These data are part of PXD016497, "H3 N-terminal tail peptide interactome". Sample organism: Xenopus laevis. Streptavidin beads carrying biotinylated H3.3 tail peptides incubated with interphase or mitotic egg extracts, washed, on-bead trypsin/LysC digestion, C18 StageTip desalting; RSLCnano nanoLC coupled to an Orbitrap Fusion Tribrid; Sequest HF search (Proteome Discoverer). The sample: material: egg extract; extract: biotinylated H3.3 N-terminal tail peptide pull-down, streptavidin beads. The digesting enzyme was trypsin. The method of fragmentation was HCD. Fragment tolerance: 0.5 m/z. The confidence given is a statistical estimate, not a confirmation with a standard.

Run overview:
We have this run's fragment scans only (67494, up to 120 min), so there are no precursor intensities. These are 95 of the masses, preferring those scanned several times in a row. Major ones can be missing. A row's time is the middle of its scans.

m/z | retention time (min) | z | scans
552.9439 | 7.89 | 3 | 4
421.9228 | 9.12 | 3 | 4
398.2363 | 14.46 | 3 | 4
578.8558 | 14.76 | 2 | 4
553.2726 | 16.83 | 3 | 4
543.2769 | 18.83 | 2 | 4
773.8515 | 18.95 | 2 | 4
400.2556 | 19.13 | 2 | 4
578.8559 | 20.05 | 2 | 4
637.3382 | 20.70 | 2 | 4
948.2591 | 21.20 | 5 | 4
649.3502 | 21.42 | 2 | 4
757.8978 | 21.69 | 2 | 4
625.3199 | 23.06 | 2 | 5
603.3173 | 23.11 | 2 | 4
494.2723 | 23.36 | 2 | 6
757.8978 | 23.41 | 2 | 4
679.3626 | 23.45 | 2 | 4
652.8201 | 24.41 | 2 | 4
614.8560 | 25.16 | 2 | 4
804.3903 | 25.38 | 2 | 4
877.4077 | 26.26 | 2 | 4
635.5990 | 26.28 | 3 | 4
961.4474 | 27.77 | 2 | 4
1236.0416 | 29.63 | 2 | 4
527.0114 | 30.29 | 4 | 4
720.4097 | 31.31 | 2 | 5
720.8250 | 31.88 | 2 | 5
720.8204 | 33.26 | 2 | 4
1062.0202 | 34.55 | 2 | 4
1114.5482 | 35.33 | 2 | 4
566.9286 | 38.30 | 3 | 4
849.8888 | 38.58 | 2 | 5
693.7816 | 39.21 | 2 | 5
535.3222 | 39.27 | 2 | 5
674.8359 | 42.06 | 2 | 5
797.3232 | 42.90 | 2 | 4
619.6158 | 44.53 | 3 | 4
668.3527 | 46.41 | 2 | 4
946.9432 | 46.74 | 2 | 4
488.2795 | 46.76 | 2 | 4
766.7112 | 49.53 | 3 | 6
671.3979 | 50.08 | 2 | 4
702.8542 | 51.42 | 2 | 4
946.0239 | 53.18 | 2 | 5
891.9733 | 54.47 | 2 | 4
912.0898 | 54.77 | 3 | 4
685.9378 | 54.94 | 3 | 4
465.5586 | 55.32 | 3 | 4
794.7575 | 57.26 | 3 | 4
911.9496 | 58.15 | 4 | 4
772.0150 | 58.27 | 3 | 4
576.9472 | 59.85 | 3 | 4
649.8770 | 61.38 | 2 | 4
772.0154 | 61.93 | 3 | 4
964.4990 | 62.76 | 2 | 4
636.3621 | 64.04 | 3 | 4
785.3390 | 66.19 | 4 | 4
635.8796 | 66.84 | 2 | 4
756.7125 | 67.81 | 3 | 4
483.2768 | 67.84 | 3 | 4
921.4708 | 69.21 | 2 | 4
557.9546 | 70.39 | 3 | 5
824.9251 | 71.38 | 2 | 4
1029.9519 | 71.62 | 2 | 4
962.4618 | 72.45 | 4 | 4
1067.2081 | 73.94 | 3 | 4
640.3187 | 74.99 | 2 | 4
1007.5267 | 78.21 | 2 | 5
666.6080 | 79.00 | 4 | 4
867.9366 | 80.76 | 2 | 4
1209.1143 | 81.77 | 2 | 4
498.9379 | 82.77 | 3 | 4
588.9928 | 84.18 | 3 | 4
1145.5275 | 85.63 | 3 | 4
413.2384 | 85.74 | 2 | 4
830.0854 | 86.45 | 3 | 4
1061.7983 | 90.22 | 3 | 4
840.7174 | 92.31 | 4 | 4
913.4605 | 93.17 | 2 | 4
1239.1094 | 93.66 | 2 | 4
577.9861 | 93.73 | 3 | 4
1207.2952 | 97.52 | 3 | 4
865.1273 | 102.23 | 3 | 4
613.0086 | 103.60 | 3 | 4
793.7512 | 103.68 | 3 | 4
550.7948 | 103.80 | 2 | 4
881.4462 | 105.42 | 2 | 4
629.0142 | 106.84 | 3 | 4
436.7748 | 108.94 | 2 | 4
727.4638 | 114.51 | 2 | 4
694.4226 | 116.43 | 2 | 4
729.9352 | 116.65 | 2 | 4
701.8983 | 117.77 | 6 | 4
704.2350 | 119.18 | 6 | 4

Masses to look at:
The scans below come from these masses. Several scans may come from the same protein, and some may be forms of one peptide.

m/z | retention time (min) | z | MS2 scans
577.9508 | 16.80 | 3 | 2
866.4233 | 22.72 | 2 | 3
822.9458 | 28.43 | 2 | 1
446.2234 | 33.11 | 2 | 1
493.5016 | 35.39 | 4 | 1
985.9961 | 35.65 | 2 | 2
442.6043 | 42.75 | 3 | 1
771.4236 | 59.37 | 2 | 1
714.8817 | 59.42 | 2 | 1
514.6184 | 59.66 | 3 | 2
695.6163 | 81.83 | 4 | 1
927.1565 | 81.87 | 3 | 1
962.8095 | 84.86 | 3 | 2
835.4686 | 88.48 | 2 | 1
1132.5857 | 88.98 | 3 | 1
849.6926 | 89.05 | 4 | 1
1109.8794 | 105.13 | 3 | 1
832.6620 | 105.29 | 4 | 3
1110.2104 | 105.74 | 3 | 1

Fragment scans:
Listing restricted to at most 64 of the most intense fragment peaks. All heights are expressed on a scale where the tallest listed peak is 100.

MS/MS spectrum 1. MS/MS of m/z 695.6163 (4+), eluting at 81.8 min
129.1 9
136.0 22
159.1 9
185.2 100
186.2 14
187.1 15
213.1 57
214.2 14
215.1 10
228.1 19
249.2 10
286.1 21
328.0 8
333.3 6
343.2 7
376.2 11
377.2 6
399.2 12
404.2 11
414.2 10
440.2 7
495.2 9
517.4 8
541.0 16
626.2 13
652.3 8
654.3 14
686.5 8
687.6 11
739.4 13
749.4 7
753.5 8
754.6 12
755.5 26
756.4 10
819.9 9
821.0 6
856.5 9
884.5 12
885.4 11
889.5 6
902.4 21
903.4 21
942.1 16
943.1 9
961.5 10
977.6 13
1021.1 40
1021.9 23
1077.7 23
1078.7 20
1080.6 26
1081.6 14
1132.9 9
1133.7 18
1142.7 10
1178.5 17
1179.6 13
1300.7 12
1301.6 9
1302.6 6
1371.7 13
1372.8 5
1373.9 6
Candidate: IVADVQISAGWMHAGYPVMVHLASVK
Estimated confidence: near certain
Other candidates: -
Fragment assignments:
- 185.2: a2
- 213.1: b2
- 1021.1: y19²⁺
- 1080.6: y10
- 1077.7: y20²⁺
- 136.0: imm(Y)
- 228.1: y2-H2O
- 942.1: y17²⁺
- 541.0: y10²⁺
- 1081.6: y10 M+1
- 654.3: y6
- 626.2: b6
- 977.6: y18²⁺
- 1371.7: y13
- 739.4: b7
- 884.5: y8
- 399.2: b4
- 1300.7: y12
- 404.2: y4
- 159.1: imm(W)
- 129.1: y1-H2O
- 856.5: y24³⁺
- 1301.6: y12 M+1
- 753.5: y7
- 652.3: y18³⁺
- 517.4: y5
- 328.0: y6²⁺
- 686.5: y13²⁺
- 333.3: y3
- 889.5: y25³⁺
- 1372.8: y13 M+1

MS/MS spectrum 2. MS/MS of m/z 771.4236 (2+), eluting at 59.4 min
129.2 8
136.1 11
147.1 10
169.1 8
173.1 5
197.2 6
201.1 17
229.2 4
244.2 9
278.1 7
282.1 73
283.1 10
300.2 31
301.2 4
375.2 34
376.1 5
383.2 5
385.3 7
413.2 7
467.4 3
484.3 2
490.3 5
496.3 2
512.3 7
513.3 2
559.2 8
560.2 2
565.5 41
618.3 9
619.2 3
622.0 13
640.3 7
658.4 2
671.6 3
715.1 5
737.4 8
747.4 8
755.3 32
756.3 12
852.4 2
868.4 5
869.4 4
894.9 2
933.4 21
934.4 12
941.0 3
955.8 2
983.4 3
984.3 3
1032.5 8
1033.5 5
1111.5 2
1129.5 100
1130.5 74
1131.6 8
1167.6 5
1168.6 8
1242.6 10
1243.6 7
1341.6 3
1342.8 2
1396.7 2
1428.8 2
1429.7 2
Candidate: LSVLPVWEKDPMK
Estimated confidence: near certain
Other candidates: -
Fragment assignments:
- 1129.5: y9
- 1130.5: y9 M+1
- 282.1: b3-H2O
- 565.5: y9²⁺
- 375.2: y3
- 300.2: b3
- 933.4: y7
- 201.1: b2
- 622.0: y10²⁺
- 934.4: y7 M+1
- 147.1: y1
- 1242.6: y10
- 618.3: y5
- 1032.5: y8
- 129.2: y1-H2O
- 747.4: y6
- 1243.6: y10 M+1
- 385.3: a4
- 278.1: y2
- 413.2: b4
- 715.1: y12²⁺
- 1167.6: b10
- 376.1: y3 M+1
- 1033.5: y8 M+1
- 173.1: a2
- 490.3: y4
- 619.2: y5 M+1
- 1341.6: y11
- 467.4: y7²⁺
- 671.6: y11²⁺
- 1428.8: y12
- 1111.5: y9-H2O
- 1342.8: y11 M+1
- 1429.7: y12 M+1

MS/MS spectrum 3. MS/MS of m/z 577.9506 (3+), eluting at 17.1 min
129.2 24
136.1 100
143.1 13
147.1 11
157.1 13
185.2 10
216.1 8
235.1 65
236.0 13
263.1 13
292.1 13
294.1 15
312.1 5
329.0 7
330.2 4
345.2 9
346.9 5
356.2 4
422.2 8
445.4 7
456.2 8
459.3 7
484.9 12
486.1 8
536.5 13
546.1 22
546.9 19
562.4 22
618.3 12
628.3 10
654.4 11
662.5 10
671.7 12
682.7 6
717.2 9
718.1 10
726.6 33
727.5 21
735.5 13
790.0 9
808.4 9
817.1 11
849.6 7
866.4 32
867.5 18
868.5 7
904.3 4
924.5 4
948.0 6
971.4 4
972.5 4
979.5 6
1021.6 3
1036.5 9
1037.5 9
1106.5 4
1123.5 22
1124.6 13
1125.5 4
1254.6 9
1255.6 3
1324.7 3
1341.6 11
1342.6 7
Candidate: VYQSMSGISNENKFK
Estimated confidence: near certain
Other candidates: -
Fragment assignments:
- 136.1: imm(Y)
- 235.1: a2
- 866.4: y7 or b8
- 129.2: y1-H2O
- 1123.5: y10
- 562.4: y10²⁺
- 294.1: y2
- 263.1: b2
- 735.5: y13²⁺
- 1124.6: y10 M+1
- 671.7: y12²⁺
- 147.1: y1
- 817.1: y14²⁺
- 1341.6: y12
- 628.3: y11²⁺
- 662.5: y12-H2O²⁺
- 1036.5: y9
- 1254.6: y11
- 422.2: y3
- 1342.6: y12 M+1
- 979.5: y8
- 1106.5: y10-NH3
- 1324.7: y12-NH3
- 1255.6: y11 M+1

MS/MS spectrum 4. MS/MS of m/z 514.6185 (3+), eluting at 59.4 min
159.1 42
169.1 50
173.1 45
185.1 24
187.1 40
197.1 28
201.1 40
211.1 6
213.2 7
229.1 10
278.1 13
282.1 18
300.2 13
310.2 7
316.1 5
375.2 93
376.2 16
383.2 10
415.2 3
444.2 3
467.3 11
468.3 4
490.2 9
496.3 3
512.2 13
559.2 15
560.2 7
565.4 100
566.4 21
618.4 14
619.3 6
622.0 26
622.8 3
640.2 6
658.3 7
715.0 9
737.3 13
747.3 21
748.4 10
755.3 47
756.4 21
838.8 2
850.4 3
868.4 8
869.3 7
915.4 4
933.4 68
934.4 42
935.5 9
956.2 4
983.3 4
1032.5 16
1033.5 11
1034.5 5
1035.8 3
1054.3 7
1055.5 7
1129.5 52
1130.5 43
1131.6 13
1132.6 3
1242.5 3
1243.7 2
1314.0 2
Same neutral mass as scan 2, in a different charge state and at about the same time. Shared peaks include scan 2's y7, y7²⁺, y8, y9, y9²⁺, y10, y10²⁺ and y12²⁺.
Candidate: LSVLPVWEKDPMK
Estimated confidence: near certain
Other candidates: -
Fragment assignments:
- 565.4: y9²⁺
- 375.2: y3
- 933.4: y7
- 1129.5: y9
- 173.1: a2
- 1130.5: y9 M+1
- 934.4: y7 M+1
- 159.1: imm(W)
- 201.1: b2
- 622.0: y10²⁺
- 747.3: y6
- 282.1: b3-H2O
- 1032.5: y8
- 376.2: y3 M+1
- 618.4: y5
- 300.2: b3
- 278.1: y2
- 467.3: y7²⁺
- 1033.5: y8 M+1
- 748.4: y6 M+1
- 490.2: y4
- 715.0: y12²⁺
- 619.3: y5 M+1
- 1242.5: y10
- 1243.7: y10 M+1

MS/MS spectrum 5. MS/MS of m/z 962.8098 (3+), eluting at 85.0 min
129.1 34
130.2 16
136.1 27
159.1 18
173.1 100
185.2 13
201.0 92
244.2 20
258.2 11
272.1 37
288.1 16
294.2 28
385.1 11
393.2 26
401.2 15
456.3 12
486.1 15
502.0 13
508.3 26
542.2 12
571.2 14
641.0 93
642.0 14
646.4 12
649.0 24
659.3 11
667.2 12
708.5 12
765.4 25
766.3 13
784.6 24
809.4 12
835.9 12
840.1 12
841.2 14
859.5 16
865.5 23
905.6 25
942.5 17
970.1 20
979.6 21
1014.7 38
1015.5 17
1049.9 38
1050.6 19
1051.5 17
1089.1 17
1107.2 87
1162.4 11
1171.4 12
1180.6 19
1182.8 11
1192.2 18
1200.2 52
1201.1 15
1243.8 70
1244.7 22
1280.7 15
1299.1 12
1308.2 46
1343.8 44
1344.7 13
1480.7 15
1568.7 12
Candidate: SLAESWNAAFLESTAKENQTTVDVFK
Estimated confidence: near certain
Other candidates: -
Fragment assignments:
- 173.1: a2
- 201.0: b2
- 1107.2: y20²⁺
- 1243.8: y22²⁺
- 1200.2: y21²⁺
- 1308.2: y23²⁺
- 1343.8: y24²⁺
- 1049.9: y19²⁺
- 1014.7: y18²⁺
- 272.1: b3
- 129.1: y1-H2O
- 294.2: y2
- 393.2: y3
- 508.3: y4
- 905.6: y16²⁺
- 784.6: y14²⁺
- 244.2: a3
- 970.1: y17-H2O²⁺
- 1180.6: y10
- 159.1: imm(W)
- 859.5: b8
- 401.2: b4
- 1480.7: y13
- 809.4: y7
- 708.5: y6
- 840.1: y15-H2O²⁺

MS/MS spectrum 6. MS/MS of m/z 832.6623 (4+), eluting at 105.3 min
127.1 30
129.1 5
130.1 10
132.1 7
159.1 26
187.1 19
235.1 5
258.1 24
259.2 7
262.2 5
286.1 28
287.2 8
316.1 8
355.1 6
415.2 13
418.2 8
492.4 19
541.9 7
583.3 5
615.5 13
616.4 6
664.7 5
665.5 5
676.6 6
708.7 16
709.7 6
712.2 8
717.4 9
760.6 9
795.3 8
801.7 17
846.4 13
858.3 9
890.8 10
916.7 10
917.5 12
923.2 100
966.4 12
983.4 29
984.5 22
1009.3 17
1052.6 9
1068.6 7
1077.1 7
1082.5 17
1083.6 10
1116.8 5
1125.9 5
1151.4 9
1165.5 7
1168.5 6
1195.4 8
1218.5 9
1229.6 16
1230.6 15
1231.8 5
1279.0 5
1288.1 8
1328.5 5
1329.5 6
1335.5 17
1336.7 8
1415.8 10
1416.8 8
Candidate: VWEFPPHTTEATCNLWSVFVHETVVGVSR
Estimated confidence: near certain
Other candidates: -
Fragment assignments:
- 923.2: y25³⁺
- 983.4: y9
- 286.1: b2
- 159.1: imm(W)
- 258.1: a2
- 984.5: y9 M+1
- 492.4: y9²⁺
- 801.7: y14²⁺
- 1082.5: y10
- 1335.5: y24²⁺
- 1229.6: y11
- 1230.6: y11 M+1
- 415.2: b3
- 846.4: y8
- 615.5: y11²⁺
- 1083.6: y10 M+1
- 1415.8: y13
- 858.3: y23³⁺ or y15²⁺
- 1052.6: y19²⁺
- 717.4: y7
- 1218.5: y22²⁺
- 418.2: y4
- 1416.8: y13 M+1
- 1077.1: y28³⁺
- 541.9: y10²⁺
- 262.2: y2

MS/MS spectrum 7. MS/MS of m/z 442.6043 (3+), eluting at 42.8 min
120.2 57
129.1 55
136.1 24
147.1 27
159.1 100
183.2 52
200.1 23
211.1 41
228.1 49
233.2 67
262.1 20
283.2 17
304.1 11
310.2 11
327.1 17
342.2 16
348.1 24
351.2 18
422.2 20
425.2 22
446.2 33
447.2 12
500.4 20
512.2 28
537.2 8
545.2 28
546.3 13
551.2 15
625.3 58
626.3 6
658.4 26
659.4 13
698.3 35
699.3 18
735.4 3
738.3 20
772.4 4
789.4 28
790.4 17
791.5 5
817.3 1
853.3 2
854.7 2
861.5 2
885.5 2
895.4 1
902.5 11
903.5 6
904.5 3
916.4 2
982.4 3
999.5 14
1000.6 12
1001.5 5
Candidate: VQVPIMLVGNKK
Estimated confidence: near certain
Other candidates: -
Fragment assignments:
- 129.1: y1-H2O
- 228.1: b2
- 211.1: b2-NH3
- 446.2: y4
- 789.4: y7
- 545.2: y5
- 147.1: y1
- 658.4: y6
- 200.1: a2
- 500.4: y9²⁺
- 327.1: b3
- 790.4: y7 M+1
- 999.5: y9
- 546.3: y5 M+1
- 659.4: y6 M+1
- 447.2: y4 M+1
- 902.5: y8
- 310.2: b3-NH3
- 537.2: b5
- 903.5: y8 M+1
- 772.4: y7-NH3
- 885.5: y8-NH3

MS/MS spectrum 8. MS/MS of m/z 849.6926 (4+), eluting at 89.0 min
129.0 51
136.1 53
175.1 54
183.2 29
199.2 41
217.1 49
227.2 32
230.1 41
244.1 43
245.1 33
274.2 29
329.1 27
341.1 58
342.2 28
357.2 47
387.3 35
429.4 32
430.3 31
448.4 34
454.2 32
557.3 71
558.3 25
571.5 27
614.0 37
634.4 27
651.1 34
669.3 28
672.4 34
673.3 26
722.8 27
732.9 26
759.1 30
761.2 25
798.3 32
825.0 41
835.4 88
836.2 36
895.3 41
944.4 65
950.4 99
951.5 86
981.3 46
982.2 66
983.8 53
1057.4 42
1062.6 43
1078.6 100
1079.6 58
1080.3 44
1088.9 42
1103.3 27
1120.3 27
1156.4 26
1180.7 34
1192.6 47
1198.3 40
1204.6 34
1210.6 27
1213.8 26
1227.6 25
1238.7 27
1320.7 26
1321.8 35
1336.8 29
Candidate: TQGGIEVTESPGLTHQQLLSQIQDYDGLIVR
Estimated confidence: very likely
Other candidates: -
Fragment assignments:
- 1078.6: y9
- 950.4: y8
- 835.4: y7
- 557.3: y5
- 1079.6: y9 M+1
- 175.1: y1
- 136.1: imm(Y)
- 230.1: b2
- 836.2: y7 M+1
- 387.3: y3
- 672.4: y6
- 274.2: y2
- 1103.3: b21²⁺
- 1156.4: b12
- 558.3: y5 M+1

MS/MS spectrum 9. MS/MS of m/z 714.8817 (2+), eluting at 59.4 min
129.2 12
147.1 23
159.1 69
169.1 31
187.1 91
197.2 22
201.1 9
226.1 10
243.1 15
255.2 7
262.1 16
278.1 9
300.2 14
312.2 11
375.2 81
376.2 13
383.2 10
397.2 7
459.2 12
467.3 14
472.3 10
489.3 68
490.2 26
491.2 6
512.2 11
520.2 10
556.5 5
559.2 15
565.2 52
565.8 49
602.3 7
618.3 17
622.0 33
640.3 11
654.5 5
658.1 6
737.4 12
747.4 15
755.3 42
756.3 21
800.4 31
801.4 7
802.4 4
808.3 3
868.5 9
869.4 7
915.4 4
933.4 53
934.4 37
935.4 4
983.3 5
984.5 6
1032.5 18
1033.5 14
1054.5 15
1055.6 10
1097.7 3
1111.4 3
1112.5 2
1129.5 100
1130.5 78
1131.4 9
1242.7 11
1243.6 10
Compared with scan 2, the neutral mass is about 113.08 Da lighter. Recurring here: scan 2's y6, y7, y7²⁺, y8, y9, y9²⁺, y10 and y10²⁺. Moved by the same mass: scan 2's b3 to 187.1 (b2 here), b4 to 300.2 (b3 here), b10 to 1054.5 (b9 here).
Candidate: SVLPVWEKDPMK
Estimated confidence: near certain
Other candidates: -
Fragment assignments:
- 1129.5: y9
- 187.1: b2
- 375.2: y3
- 1130.5: y9 M+1
- 933.4: y7
- 565.2: y9²⁺
- 934.4: y7 M+1
- 622.0: y10²⁺
- 169.1: b2-H2O
- 490.2: y4
- 147.1: y1
- 1032.5: y8
- 618.3: y5
- 747.4: y6
- 1054.5: b9
- 467.3: y7²⁺
- 300.2: b3
- 1033.5: y8 M+1
- 376.2: y3 M+1
- 1242.7: y10
- 1243.6: y10 M+1
- 1055.6: b9 M+1
- 278.1: y2
- 397.2: b4
- 491.2: y4 M+1
- 654.5: a6
- 915.4: y7-H2O
- 1111.4: y9-H2O

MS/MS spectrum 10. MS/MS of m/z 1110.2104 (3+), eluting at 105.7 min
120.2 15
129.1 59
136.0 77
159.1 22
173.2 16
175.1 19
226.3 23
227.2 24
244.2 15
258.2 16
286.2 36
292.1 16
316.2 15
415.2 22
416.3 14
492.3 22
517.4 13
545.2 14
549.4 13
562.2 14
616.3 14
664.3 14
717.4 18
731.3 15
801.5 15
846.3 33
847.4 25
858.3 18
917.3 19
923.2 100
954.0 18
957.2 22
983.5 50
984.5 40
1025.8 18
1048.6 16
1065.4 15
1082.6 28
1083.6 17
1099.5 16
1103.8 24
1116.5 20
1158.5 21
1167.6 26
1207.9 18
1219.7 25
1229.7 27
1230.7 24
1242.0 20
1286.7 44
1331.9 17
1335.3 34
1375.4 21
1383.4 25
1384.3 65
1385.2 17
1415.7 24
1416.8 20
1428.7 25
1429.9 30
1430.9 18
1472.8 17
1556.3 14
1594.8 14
Candidate: VWEFPPHTTEATCN[Deamidated]LWSVFVHETVVGVSR
Estimated confidence: toss-up
Other candidates: VWEFPPHTTEATCNLWSVFVHETVVGVSR picked at isotope +1 (long shot)
Fragment assignments for the leading candidate:
- 923.2: y25³⁺
- 1384.3: y25²⁺
- 983.5: y9
- 984.5: y9 M+1
- 286.2: b2
- 846.3: y8
- 1082.6: y10
- 1229.7: y11
- 1230.7: y11 M+1
- 1415.7: y13
- 159.1: imm(W)
- 492.3: y9²⁺
- 415.2: b3
- 1242.0: b21²⁺
- 1416.8: y13 M+1
- 175.1: y1
- 858.3: y15²⁺ or y23³⁺
- 717.4: y7
- 1083.6: y10 M+1
- 258.2: a2
- 244.2: y2-H2O
- 801.5: y14²⁺
- 562.2: b4
- 616.3: y6
- 517.4: y5

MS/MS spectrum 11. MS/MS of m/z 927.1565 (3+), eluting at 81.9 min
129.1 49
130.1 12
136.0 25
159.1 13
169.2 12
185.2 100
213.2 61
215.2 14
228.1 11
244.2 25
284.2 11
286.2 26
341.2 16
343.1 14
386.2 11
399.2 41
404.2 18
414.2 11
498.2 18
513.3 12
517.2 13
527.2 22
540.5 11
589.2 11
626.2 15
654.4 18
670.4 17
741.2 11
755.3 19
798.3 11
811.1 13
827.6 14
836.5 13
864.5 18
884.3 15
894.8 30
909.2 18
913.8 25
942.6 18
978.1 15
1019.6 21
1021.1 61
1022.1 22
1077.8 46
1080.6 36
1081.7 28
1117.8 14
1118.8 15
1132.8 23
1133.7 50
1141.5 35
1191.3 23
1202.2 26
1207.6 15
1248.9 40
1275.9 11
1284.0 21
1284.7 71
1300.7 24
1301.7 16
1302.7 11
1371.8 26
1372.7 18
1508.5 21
The same neutral mass as scan 1, in a different charge state and at about the same time. Shared peaks include scan 1's y4, y5, y6, y10, y12, y13, y19²⁺ and y20²⁺.
Candidate: IVADVQISAGWMHAGYPVMVHLASVK
Estimated confidence: near certain
Other candidates: -
Fragment assignments:
- 185.2: a2
- 213.2: b2
- 1021.1: y19²⁺
- 129.1: y1-H2O
- 1077.8: y20²⁺
- 399.2: b4
- 1248.9: y23²⁺
- 1080.6: y10
- 1141.5: y21²⁺
- 1081.7: y10 M+1
- 1371.8: y13
- 136.0: imm(Y)
- 913.8: y16²⁺
- 1300.7: y12
- 1191.3: y22²⁺
- 755.3: y14²⁺ or b21³⁺
- 654.4: y6
- 498.2: b5
- 404.2: y4
- 1372.7: y13 M+1
- 1301.7: y12 M+1
- 626.2: b6
- 159.1: imm(W)
- 517.2: y5
- 284.2: b3
- 386.2: y4-H2O
- 228.1: y2-H2O

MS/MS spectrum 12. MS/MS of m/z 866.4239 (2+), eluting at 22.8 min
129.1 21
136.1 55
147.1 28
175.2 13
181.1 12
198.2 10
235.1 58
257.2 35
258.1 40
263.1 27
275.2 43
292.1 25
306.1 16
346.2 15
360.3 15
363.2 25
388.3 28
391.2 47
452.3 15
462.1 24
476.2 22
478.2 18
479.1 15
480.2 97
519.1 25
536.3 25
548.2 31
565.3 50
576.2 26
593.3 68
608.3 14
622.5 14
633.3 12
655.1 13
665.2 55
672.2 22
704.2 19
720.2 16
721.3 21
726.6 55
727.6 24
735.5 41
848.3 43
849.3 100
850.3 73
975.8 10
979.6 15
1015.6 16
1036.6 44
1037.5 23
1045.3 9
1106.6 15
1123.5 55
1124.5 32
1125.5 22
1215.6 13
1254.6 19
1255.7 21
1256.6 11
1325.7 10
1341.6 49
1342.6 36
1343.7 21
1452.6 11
The same neutral mass as scan 3, in a different charge state, but 6 min later. The peaks in common include scan 3's b2, y1, y8, y9, y10, y11, y12 and y13²⁺.
Candidate: VYQSMSGISNENKFK
Estimated confidence: near certain
Other candidates: -
Fragment assignments:
- 235.1: a2
- 136.1: imm(Y)
- 1123.5: y10
- 665.2: y5
- 1341.6: y12
- 391.2: b3
- 1036.6: y9
- 848.3: b8-H2O
- 735.5: y13²⁺
- 1342.6: y12 M+1
- 1124.5: y10 M+1
- 147.1: y1
- 263.1: b2
- 363.2: a3
- 536.3: y4
- 1037.5: y9 M+1
- 129.1: y1-H2O
- 1254.6: y11
- 478.2: b4
- 1106.6: y10-NH3
- 979.6: y8
- 1452.6: y13-NH3

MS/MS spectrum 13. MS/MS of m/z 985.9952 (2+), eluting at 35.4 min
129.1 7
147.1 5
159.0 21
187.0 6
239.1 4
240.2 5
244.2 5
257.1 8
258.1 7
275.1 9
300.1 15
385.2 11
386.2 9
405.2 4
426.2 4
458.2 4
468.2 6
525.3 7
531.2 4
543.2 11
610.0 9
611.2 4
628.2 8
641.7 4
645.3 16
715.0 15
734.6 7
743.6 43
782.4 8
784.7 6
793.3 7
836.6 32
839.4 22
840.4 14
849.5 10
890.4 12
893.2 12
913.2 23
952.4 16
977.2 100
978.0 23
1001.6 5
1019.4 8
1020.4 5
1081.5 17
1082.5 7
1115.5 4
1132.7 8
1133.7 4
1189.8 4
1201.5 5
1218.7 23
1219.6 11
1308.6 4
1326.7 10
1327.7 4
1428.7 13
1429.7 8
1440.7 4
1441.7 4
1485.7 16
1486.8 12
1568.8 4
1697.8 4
Candidate: EGLWGPIHELGHNQQQK
Estimated confidence: near certain
Other candidates: -
Fragment assignments:
- 977.2: prec-H2O²⁺
- 743.6: y13²⁺
- 836.6: y14²⁺
- 1218.7: y10
- 839.4: y7
- 1081.5: y9
- 1485.7: y13
- 952.4: y8
- 645.3: y5
- 300.1: b3
- 715.0: y12²⁺
- 840.4: y7 M+1
- 1428.7: y12
- 893.2: y15²⁺
- 890.4: b8
- 1486.8: y13 M+1
- 1219.6: y10 M+1
- 385.2: y3-H2O
- 543.2: b5
- 1326.7: b12
- 610.0: y10²⁺
- 275.1: y2
- 1132.7: b10
- 1019.4: b9
- 257.1: y2-H2O
- 1429.7: y12 M+1
- 782.4: y6
- 1082.5: y9 M+1
- 525.3: b5-H2O
- 129.1: y1-H2O
- 187.0: b2
- 468.2: b4-H2O
- 1020.4: b9 M+1
- 1001.6: b9-H2O
- 147.1: y1
- 1201.5: y10-NH3
- 531.2: y4
- 1440.7: b13
- 1568.8: b14
- 1327.7: b12 M+1
- 458.2: a4
- 1308.6: b12-H2O
- 1441.7: b13 M+1
- 1133.7: b10 M+1
- 1115.5: b10-NH3

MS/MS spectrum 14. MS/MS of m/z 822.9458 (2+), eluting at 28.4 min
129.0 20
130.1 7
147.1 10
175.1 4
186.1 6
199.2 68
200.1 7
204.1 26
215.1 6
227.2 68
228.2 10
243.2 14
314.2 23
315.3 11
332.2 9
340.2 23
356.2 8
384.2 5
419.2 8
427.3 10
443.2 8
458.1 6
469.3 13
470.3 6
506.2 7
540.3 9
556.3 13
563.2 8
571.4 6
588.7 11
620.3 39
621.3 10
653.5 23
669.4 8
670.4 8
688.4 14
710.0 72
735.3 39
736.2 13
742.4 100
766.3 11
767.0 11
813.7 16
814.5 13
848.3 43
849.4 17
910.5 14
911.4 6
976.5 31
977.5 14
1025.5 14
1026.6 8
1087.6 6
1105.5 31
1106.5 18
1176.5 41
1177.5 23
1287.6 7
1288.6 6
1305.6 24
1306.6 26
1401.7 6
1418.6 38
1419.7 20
Candidate: IILEAEKIDGGSSQGK
Estimated confidence: near certain
Other candidates: -
Fragment assignments:
- 710.0: y14²⁺
- 199.2: a2
- 227.2: b2
- 848.3: y9
- 1176.5: y12
- 620.3: y7
- 735.3: y8
- 1418.6: y14
- 976.5: y10
- 1105.5: y11
- 204.1: y2
- 1305.6: y13
- 1177.5: y12 M+1
- 314.2: y3-H2O
- 653.5: y13²⁺
- 340.2: b3
- 129.0: y1-H2O
- 1419.7: y14 M+1
- 1106.5: y11 M+1
- 849.4: y9 M+1
- 813.7: prec-H2O²⁺
- 977.5: y10 M+1
- 1025.5: b9
- 910.5: b8
- 469.3: b4
- 736.2: y8 M+1
- 588.7: y12²⁺
- 766.3: y15²⁺
- 621.3: y7 M+1
- 147.1: y1
- 540.3: b5
- 332.2: y3
- 669.4: b6
- 419.2: y4
- 563.2: y6
- 1026.6: b9 M+1
- 1287.6: y13-H2O
- 506.2: y5
- 1087.6: y11-H2O
- 911.4: b8 M+1
- 186.1: y2-H2O
- 470.3: b4 M+1
- 1401.7: y14-NH3

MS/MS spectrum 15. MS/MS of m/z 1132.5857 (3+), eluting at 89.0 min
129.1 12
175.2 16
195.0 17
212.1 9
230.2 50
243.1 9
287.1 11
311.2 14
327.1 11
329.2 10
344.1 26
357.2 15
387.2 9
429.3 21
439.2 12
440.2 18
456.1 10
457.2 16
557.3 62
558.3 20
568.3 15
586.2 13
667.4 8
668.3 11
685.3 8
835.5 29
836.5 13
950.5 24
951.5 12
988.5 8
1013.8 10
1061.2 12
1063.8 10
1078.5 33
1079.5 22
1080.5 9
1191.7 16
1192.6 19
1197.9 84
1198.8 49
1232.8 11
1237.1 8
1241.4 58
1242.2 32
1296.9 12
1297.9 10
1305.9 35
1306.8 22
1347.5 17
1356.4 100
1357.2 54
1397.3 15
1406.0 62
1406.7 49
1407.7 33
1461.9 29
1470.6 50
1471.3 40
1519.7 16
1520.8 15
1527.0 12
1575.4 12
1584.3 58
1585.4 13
Same neutral mass as scan 8, at another charge and at about the same time. The peaks in common include scan 8's b2, y1, y3, y5, y7, y8 and y9.
Candidate: TQGGIEVTESPGLTHQQLLSQIQDYDGLIVR
Estimated confidence: near certain
Other candidates: -
Fragment assignments:
- 1356.4: y24²⁺
- 1197.9: y21²⁺
- 1406.0: y25²⁺
- 557.3: y5
- 1241.4: y22²⁺
- 230.2: b2
- 1470.6: y26²⁺
- 1406.7: y12
- 1305.9: y23²⁺
- 1078.5: y9
- 1407.7: y12 M+1
- 835.5: y7
- 344.1: b4
- 950.5: y8
- 1079.5: y9 M+1
- 429.3: a5
- 440.2: b5-NH3
- 1519.7: y13
- 175.2: y1
- 457.2: b5
- 1191.7: y10
- 568.3: b6-H2O
- 1520.8: y13 M+1
- 836.5: y7 M+1
- 586.2: b6
- 951.5: y8 M+1
- 1527.0: y27²⁺
- 439.2: b5-H2O
- 287.1: b3
- 668.3: b7-NH3
- 327.1: b4-NH3
- 1013.8: y17²⁺
- 212.1: b2-H2O
- 387.2: y3
- 667.4: b7-H2O
- 685.3: b7

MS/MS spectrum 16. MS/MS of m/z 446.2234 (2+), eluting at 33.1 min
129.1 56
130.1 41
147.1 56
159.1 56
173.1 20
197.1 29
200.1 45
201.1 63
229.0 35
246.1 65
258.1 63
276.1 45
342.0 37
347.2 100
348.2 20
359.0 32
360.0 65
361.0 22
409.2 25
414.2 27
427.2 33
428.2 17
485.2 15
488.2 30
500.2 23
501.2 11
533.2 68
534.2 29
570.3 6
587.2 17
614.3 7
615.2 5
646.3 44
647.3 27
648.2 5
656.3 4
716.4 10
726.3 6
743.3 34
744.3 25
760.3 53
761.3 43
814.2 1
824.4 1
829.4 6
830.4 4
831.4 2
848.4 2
Candidate: MNLWAEK
Estimated confidence: near certain
Other candidates: -
Fragment assignments:
- 347.2: y3
- 533.2: y4
- 246.1: b2
- 147.1: y1
- 159.1: imm(W)
- 129.1: y1-H2O
- 760.3: y6
- 276.1: y2
- 646.3: y5
- 229.0: b2-NH3
- 359.0: b3
- 534.2: y4 M+1

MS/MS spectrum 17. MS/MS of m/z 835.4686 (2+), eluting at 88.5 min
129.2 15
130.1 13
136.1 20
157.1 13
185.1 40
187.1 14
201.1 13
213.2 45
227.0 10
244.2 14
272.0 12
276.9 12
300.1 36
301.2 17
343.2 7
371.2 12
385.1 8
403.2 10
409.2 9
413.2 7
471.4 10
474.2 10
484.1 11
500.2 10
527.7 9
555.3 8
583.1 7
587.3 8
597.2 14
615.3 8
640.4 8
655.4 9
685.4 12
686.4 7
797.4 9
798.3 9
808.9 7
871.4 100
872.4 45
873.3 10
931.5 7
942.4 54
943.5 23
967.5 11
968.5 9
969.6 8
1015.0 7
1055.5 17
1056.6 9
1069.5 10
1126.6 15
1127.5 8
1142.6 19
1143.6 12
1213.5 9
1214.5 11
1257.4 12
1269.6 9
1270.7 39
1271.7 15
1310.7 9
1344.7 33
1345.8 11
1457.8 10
Candidate: VLISDSLAPACAQILR
Estimated confidence: near certain
Other candidates: -
Fragment assignments:
- 871.4: y8
- 942.4: y9
- 872.4: y8 M+1
- 213.2: b2
- 185.1: a2
- 1344.7: y13
- 943.5: y9 M+1
- 1142.6: y11
- 1055.5: y10
- 597.2: b6-H2O
- 157.1: y1-H2O
- 1257.4: y12
- 685.4: y6-H2O
- 1143.6: y11 M+1
- 1345.8: y13 M+1
- 967.5: b10
- 1457.8: y14
- 500.2: a5
- 1269.6: b13
- 1056.6: y10 M+1
- 385.1: a4
- 615.3: b6
- 587.3: a6
- 413.2: b4

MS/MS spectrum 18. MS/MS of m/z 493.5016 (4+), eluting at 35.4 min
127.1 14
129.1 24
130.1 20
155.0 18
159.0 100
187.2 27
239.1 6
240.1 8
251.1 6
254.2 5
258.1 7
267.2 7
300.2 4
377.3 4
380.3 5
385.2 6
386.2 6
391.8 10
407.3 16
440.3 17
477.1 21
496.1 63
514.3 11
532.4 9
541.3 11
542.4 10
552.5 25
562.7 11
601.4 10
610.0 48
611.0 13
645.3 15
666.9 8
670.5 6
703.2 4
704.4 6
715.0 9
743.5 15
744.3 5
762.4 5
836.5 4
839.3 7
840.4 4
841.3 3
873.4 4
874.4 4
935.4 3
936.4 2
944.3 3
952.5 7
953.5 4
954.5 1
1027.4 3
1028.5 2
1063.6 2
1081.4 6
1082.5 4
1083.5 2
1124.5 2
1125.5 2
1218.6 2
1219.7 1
The same neutral mass as scan 13, in a different charge state and at about the same time. The peaks in common include scan 13's y7, y8, y9, y10, y10²⁺, y12²⁺, y13²⁺ and y14²⁺.
Candidate: EGLWGPIHELGHNQQQK
Estimated confidence: near certain
Other candidates: -
Fragment assignments:
- 159.0: imm(W)
- 496.1: y13³⁺
- 610.0: y10²⁺
- 187.2: b2
- 129.1: y1-H2O
- 477.1: y8²⁺ or y12³⁺
- 645.3: y5
- 743.5: y13²⁺
- 541.3: y9²⁺
- 514.3: y4-NH3
- 391.8: y6²⁺
- 532.4: y9-H2O²⁺
- 715.0: y12²⁺
- 952.5: y8
- 258.1: y2-NH3
- 839.3: y7
- 386.2: y3-NH3
- 385.2: y3-H2O
- 1081.4: y9
- 1082.5: y9 M+1
- 953.5: y8 M+1
- 836.5: y14²⁺
- 840.4: y7 M+1
- 300.2: b3
- 935.4: y8-NH3
- 1218.6: y10
- 1219.7: y10 M+1

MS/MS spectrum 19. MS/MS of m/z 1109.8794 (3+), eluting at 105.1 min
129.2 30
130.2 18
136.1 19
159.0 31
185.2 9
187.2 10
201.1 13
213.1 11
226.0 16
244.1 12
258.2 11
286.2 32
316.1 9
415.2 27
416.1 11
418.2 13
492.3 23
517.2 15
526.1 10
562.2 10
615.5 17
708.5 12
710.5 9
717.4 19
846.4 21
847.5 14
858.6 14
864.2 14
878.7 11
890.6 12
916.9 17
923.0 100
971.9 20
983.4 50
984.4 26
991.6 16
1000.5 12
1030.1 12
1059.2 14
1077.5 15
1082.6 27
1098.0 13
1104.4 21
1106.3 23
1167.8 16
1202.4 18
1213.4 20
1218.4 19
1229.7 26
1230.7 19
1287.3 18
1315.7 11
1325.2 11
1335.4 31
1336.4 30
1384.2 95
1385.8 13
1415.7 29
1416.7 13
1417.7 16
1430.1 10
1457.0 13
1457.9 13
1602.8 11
The same neutral mass as scan 6, in a different charge state and at about the same time. Shared peaks include that scan's y9²⁺, y10, y11, y11²⁺, y13, y22²⁺, y24²⁺ and y25³⁺.
Candidate: VWEFPPHTTEATCNLWSVFVHETVVGVSR
Estimated confidence: near certain
Other candidates: -
Fragment assignments:
- 923.0: y25³⁺
- 1384.2: y25²⁺
- 983.4: y9
- 286.2: b2
- 159.0: imm(W)
- 1335.4: y24²⁺
- 1415.7: y13
- 1082.6: y10
- 415.2: b3
- 984.4: y9 M+1
- 1229.7: y11
- 492.3: y9²⁺
- 846.4: y8
- 971.9: y26³⁺
- 1218.4: y22²⁺
- 717.4: y7
- 1230.7: y11 M+1
- 615.5: y11²⁺
- 1167.8: y21²⁺
- 991.6: b17-H2O²⁺
- 1077.5: b9-H2O
- 517.2: y5
- 864.2: b15²⁺
- 847.5: y8 M+1
- 418.2: y4
- 1416.7: y13 M+1
- 244.1: y2-H2O
- 708.5: y13²⁺
- 1000.5: b17²⁺
- 890.6: y24³⁺
- 258.2: a2
- 416.1: b3 M+1
- 562.2: b4

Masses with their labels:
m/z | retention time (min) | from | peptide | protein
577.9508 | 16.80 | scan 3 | VYQSMSGISNENKFK | TRPM8 channel-associated factor homolog (A0A1L8GZZ1)
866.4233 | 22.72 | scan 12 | VYQSMSGISNENKFK | TRPM8 channel-associated factor homolog (A0A1L8GZZ1)
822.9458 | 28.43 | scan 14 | IILEAEKIDGGSSQGK | rheb.L
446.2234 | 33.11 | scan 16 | MNLWAEK | TRPM8 channel-associated factor homolog (A0A1L8GZZ1)
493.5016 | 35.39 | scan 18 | EGLWGPIHELGHNQQQK | TRPM8 channel-associated factor homolog (A0A1L8GZZ1)
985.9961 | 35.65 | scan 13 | EGLWGPIHELGHNQQQK | TRPM8 channel-associated factor homolog (A0A1L8GZZ1)
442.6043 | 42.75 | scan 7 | VQVPIMLVGNKK | rheb.L
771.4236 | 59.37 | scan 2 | LSVLPVWEKDPMK | TRPM8 channel-associated factor homolog (A0A1L8GZZ1)
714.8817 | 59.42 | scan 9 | SVLPVWEKDPMK | TRPM8 channel-associated factor homolog (A0A1L8GZZ1)
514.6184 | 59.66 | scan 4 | LSVLPVWEKDPMK | TRPM8 channel-associated factor homolog (A0A1L8GZZ1)
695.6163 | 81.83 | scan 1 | IVADVQISAGWMHAGYPVMVHLASVK | TRPM8 channel-associated factor homolog (A0A1L8GZZ1)
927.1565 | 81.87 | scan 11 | IVADVQISAGWMHAGYPVMVHLASVK | TRPM8 channel-associated factor homolog (A0A1L8GZZ1)
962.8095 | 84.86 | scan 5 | SLAESWNAAFLESTAKENQTTVDVFK | rheb.L
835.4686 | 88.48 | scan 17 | VLISDSLAPACAQILR | phgdh.S
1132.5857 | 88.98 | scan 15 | TQGGIEVTESPGLTHQQLLSQIQDYDGLIVR | phgdh.S
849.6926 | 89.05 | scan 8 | TQGGIEVTESPGLTHQQLLSQIQDYDGLIVR | phgdh.S
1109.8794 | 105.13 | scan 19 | VWEFPPHTTEATCNLWSVFVHETVVGVSR | TRPM8 channel-associated factor homolog (A0A1L8GZZ1)
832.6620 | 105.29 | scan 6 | VWEFPPHTTEATCNLWSVFVHETVVGVSR | TRPM8 channel-associated factor homolog (A0A1L8GZZ1)
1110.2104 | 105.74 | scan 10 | VWEFPPHTTEATCN[Deamidated]LWSVFVHETVVGVSR (only a guess) | TRPM8 channel-associated factor homolog (A0A1L8GZZ1), if the peptide is right

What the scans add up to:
- Scans 1, 2, 3, 4, 6, 9, 11, 12, 13, 16, 18 and 19: 7 peptides of TRPM8 channel-associated factor homolog (LOC108711268, A0A1L8GZZ1). These scans cover residues 698-723, 734-779, 835-856 and 884-896 of its 904 residues. Scan 10 may belong here too.
- Scans 5, 7 and 14: 3 peptides of GTP-binding protein Rheb (rheb.L, Q7ZYE5). These scans cover residues 110-121, 136-161 and 163-178 of its 184 residues.
- Scans 8, 15 and 17: 2 peptides of D-3-phosphoglycerate dehydrogenase (phgdh.S, A1L3N1). These scans cover residues 9-55 of its 509 residues.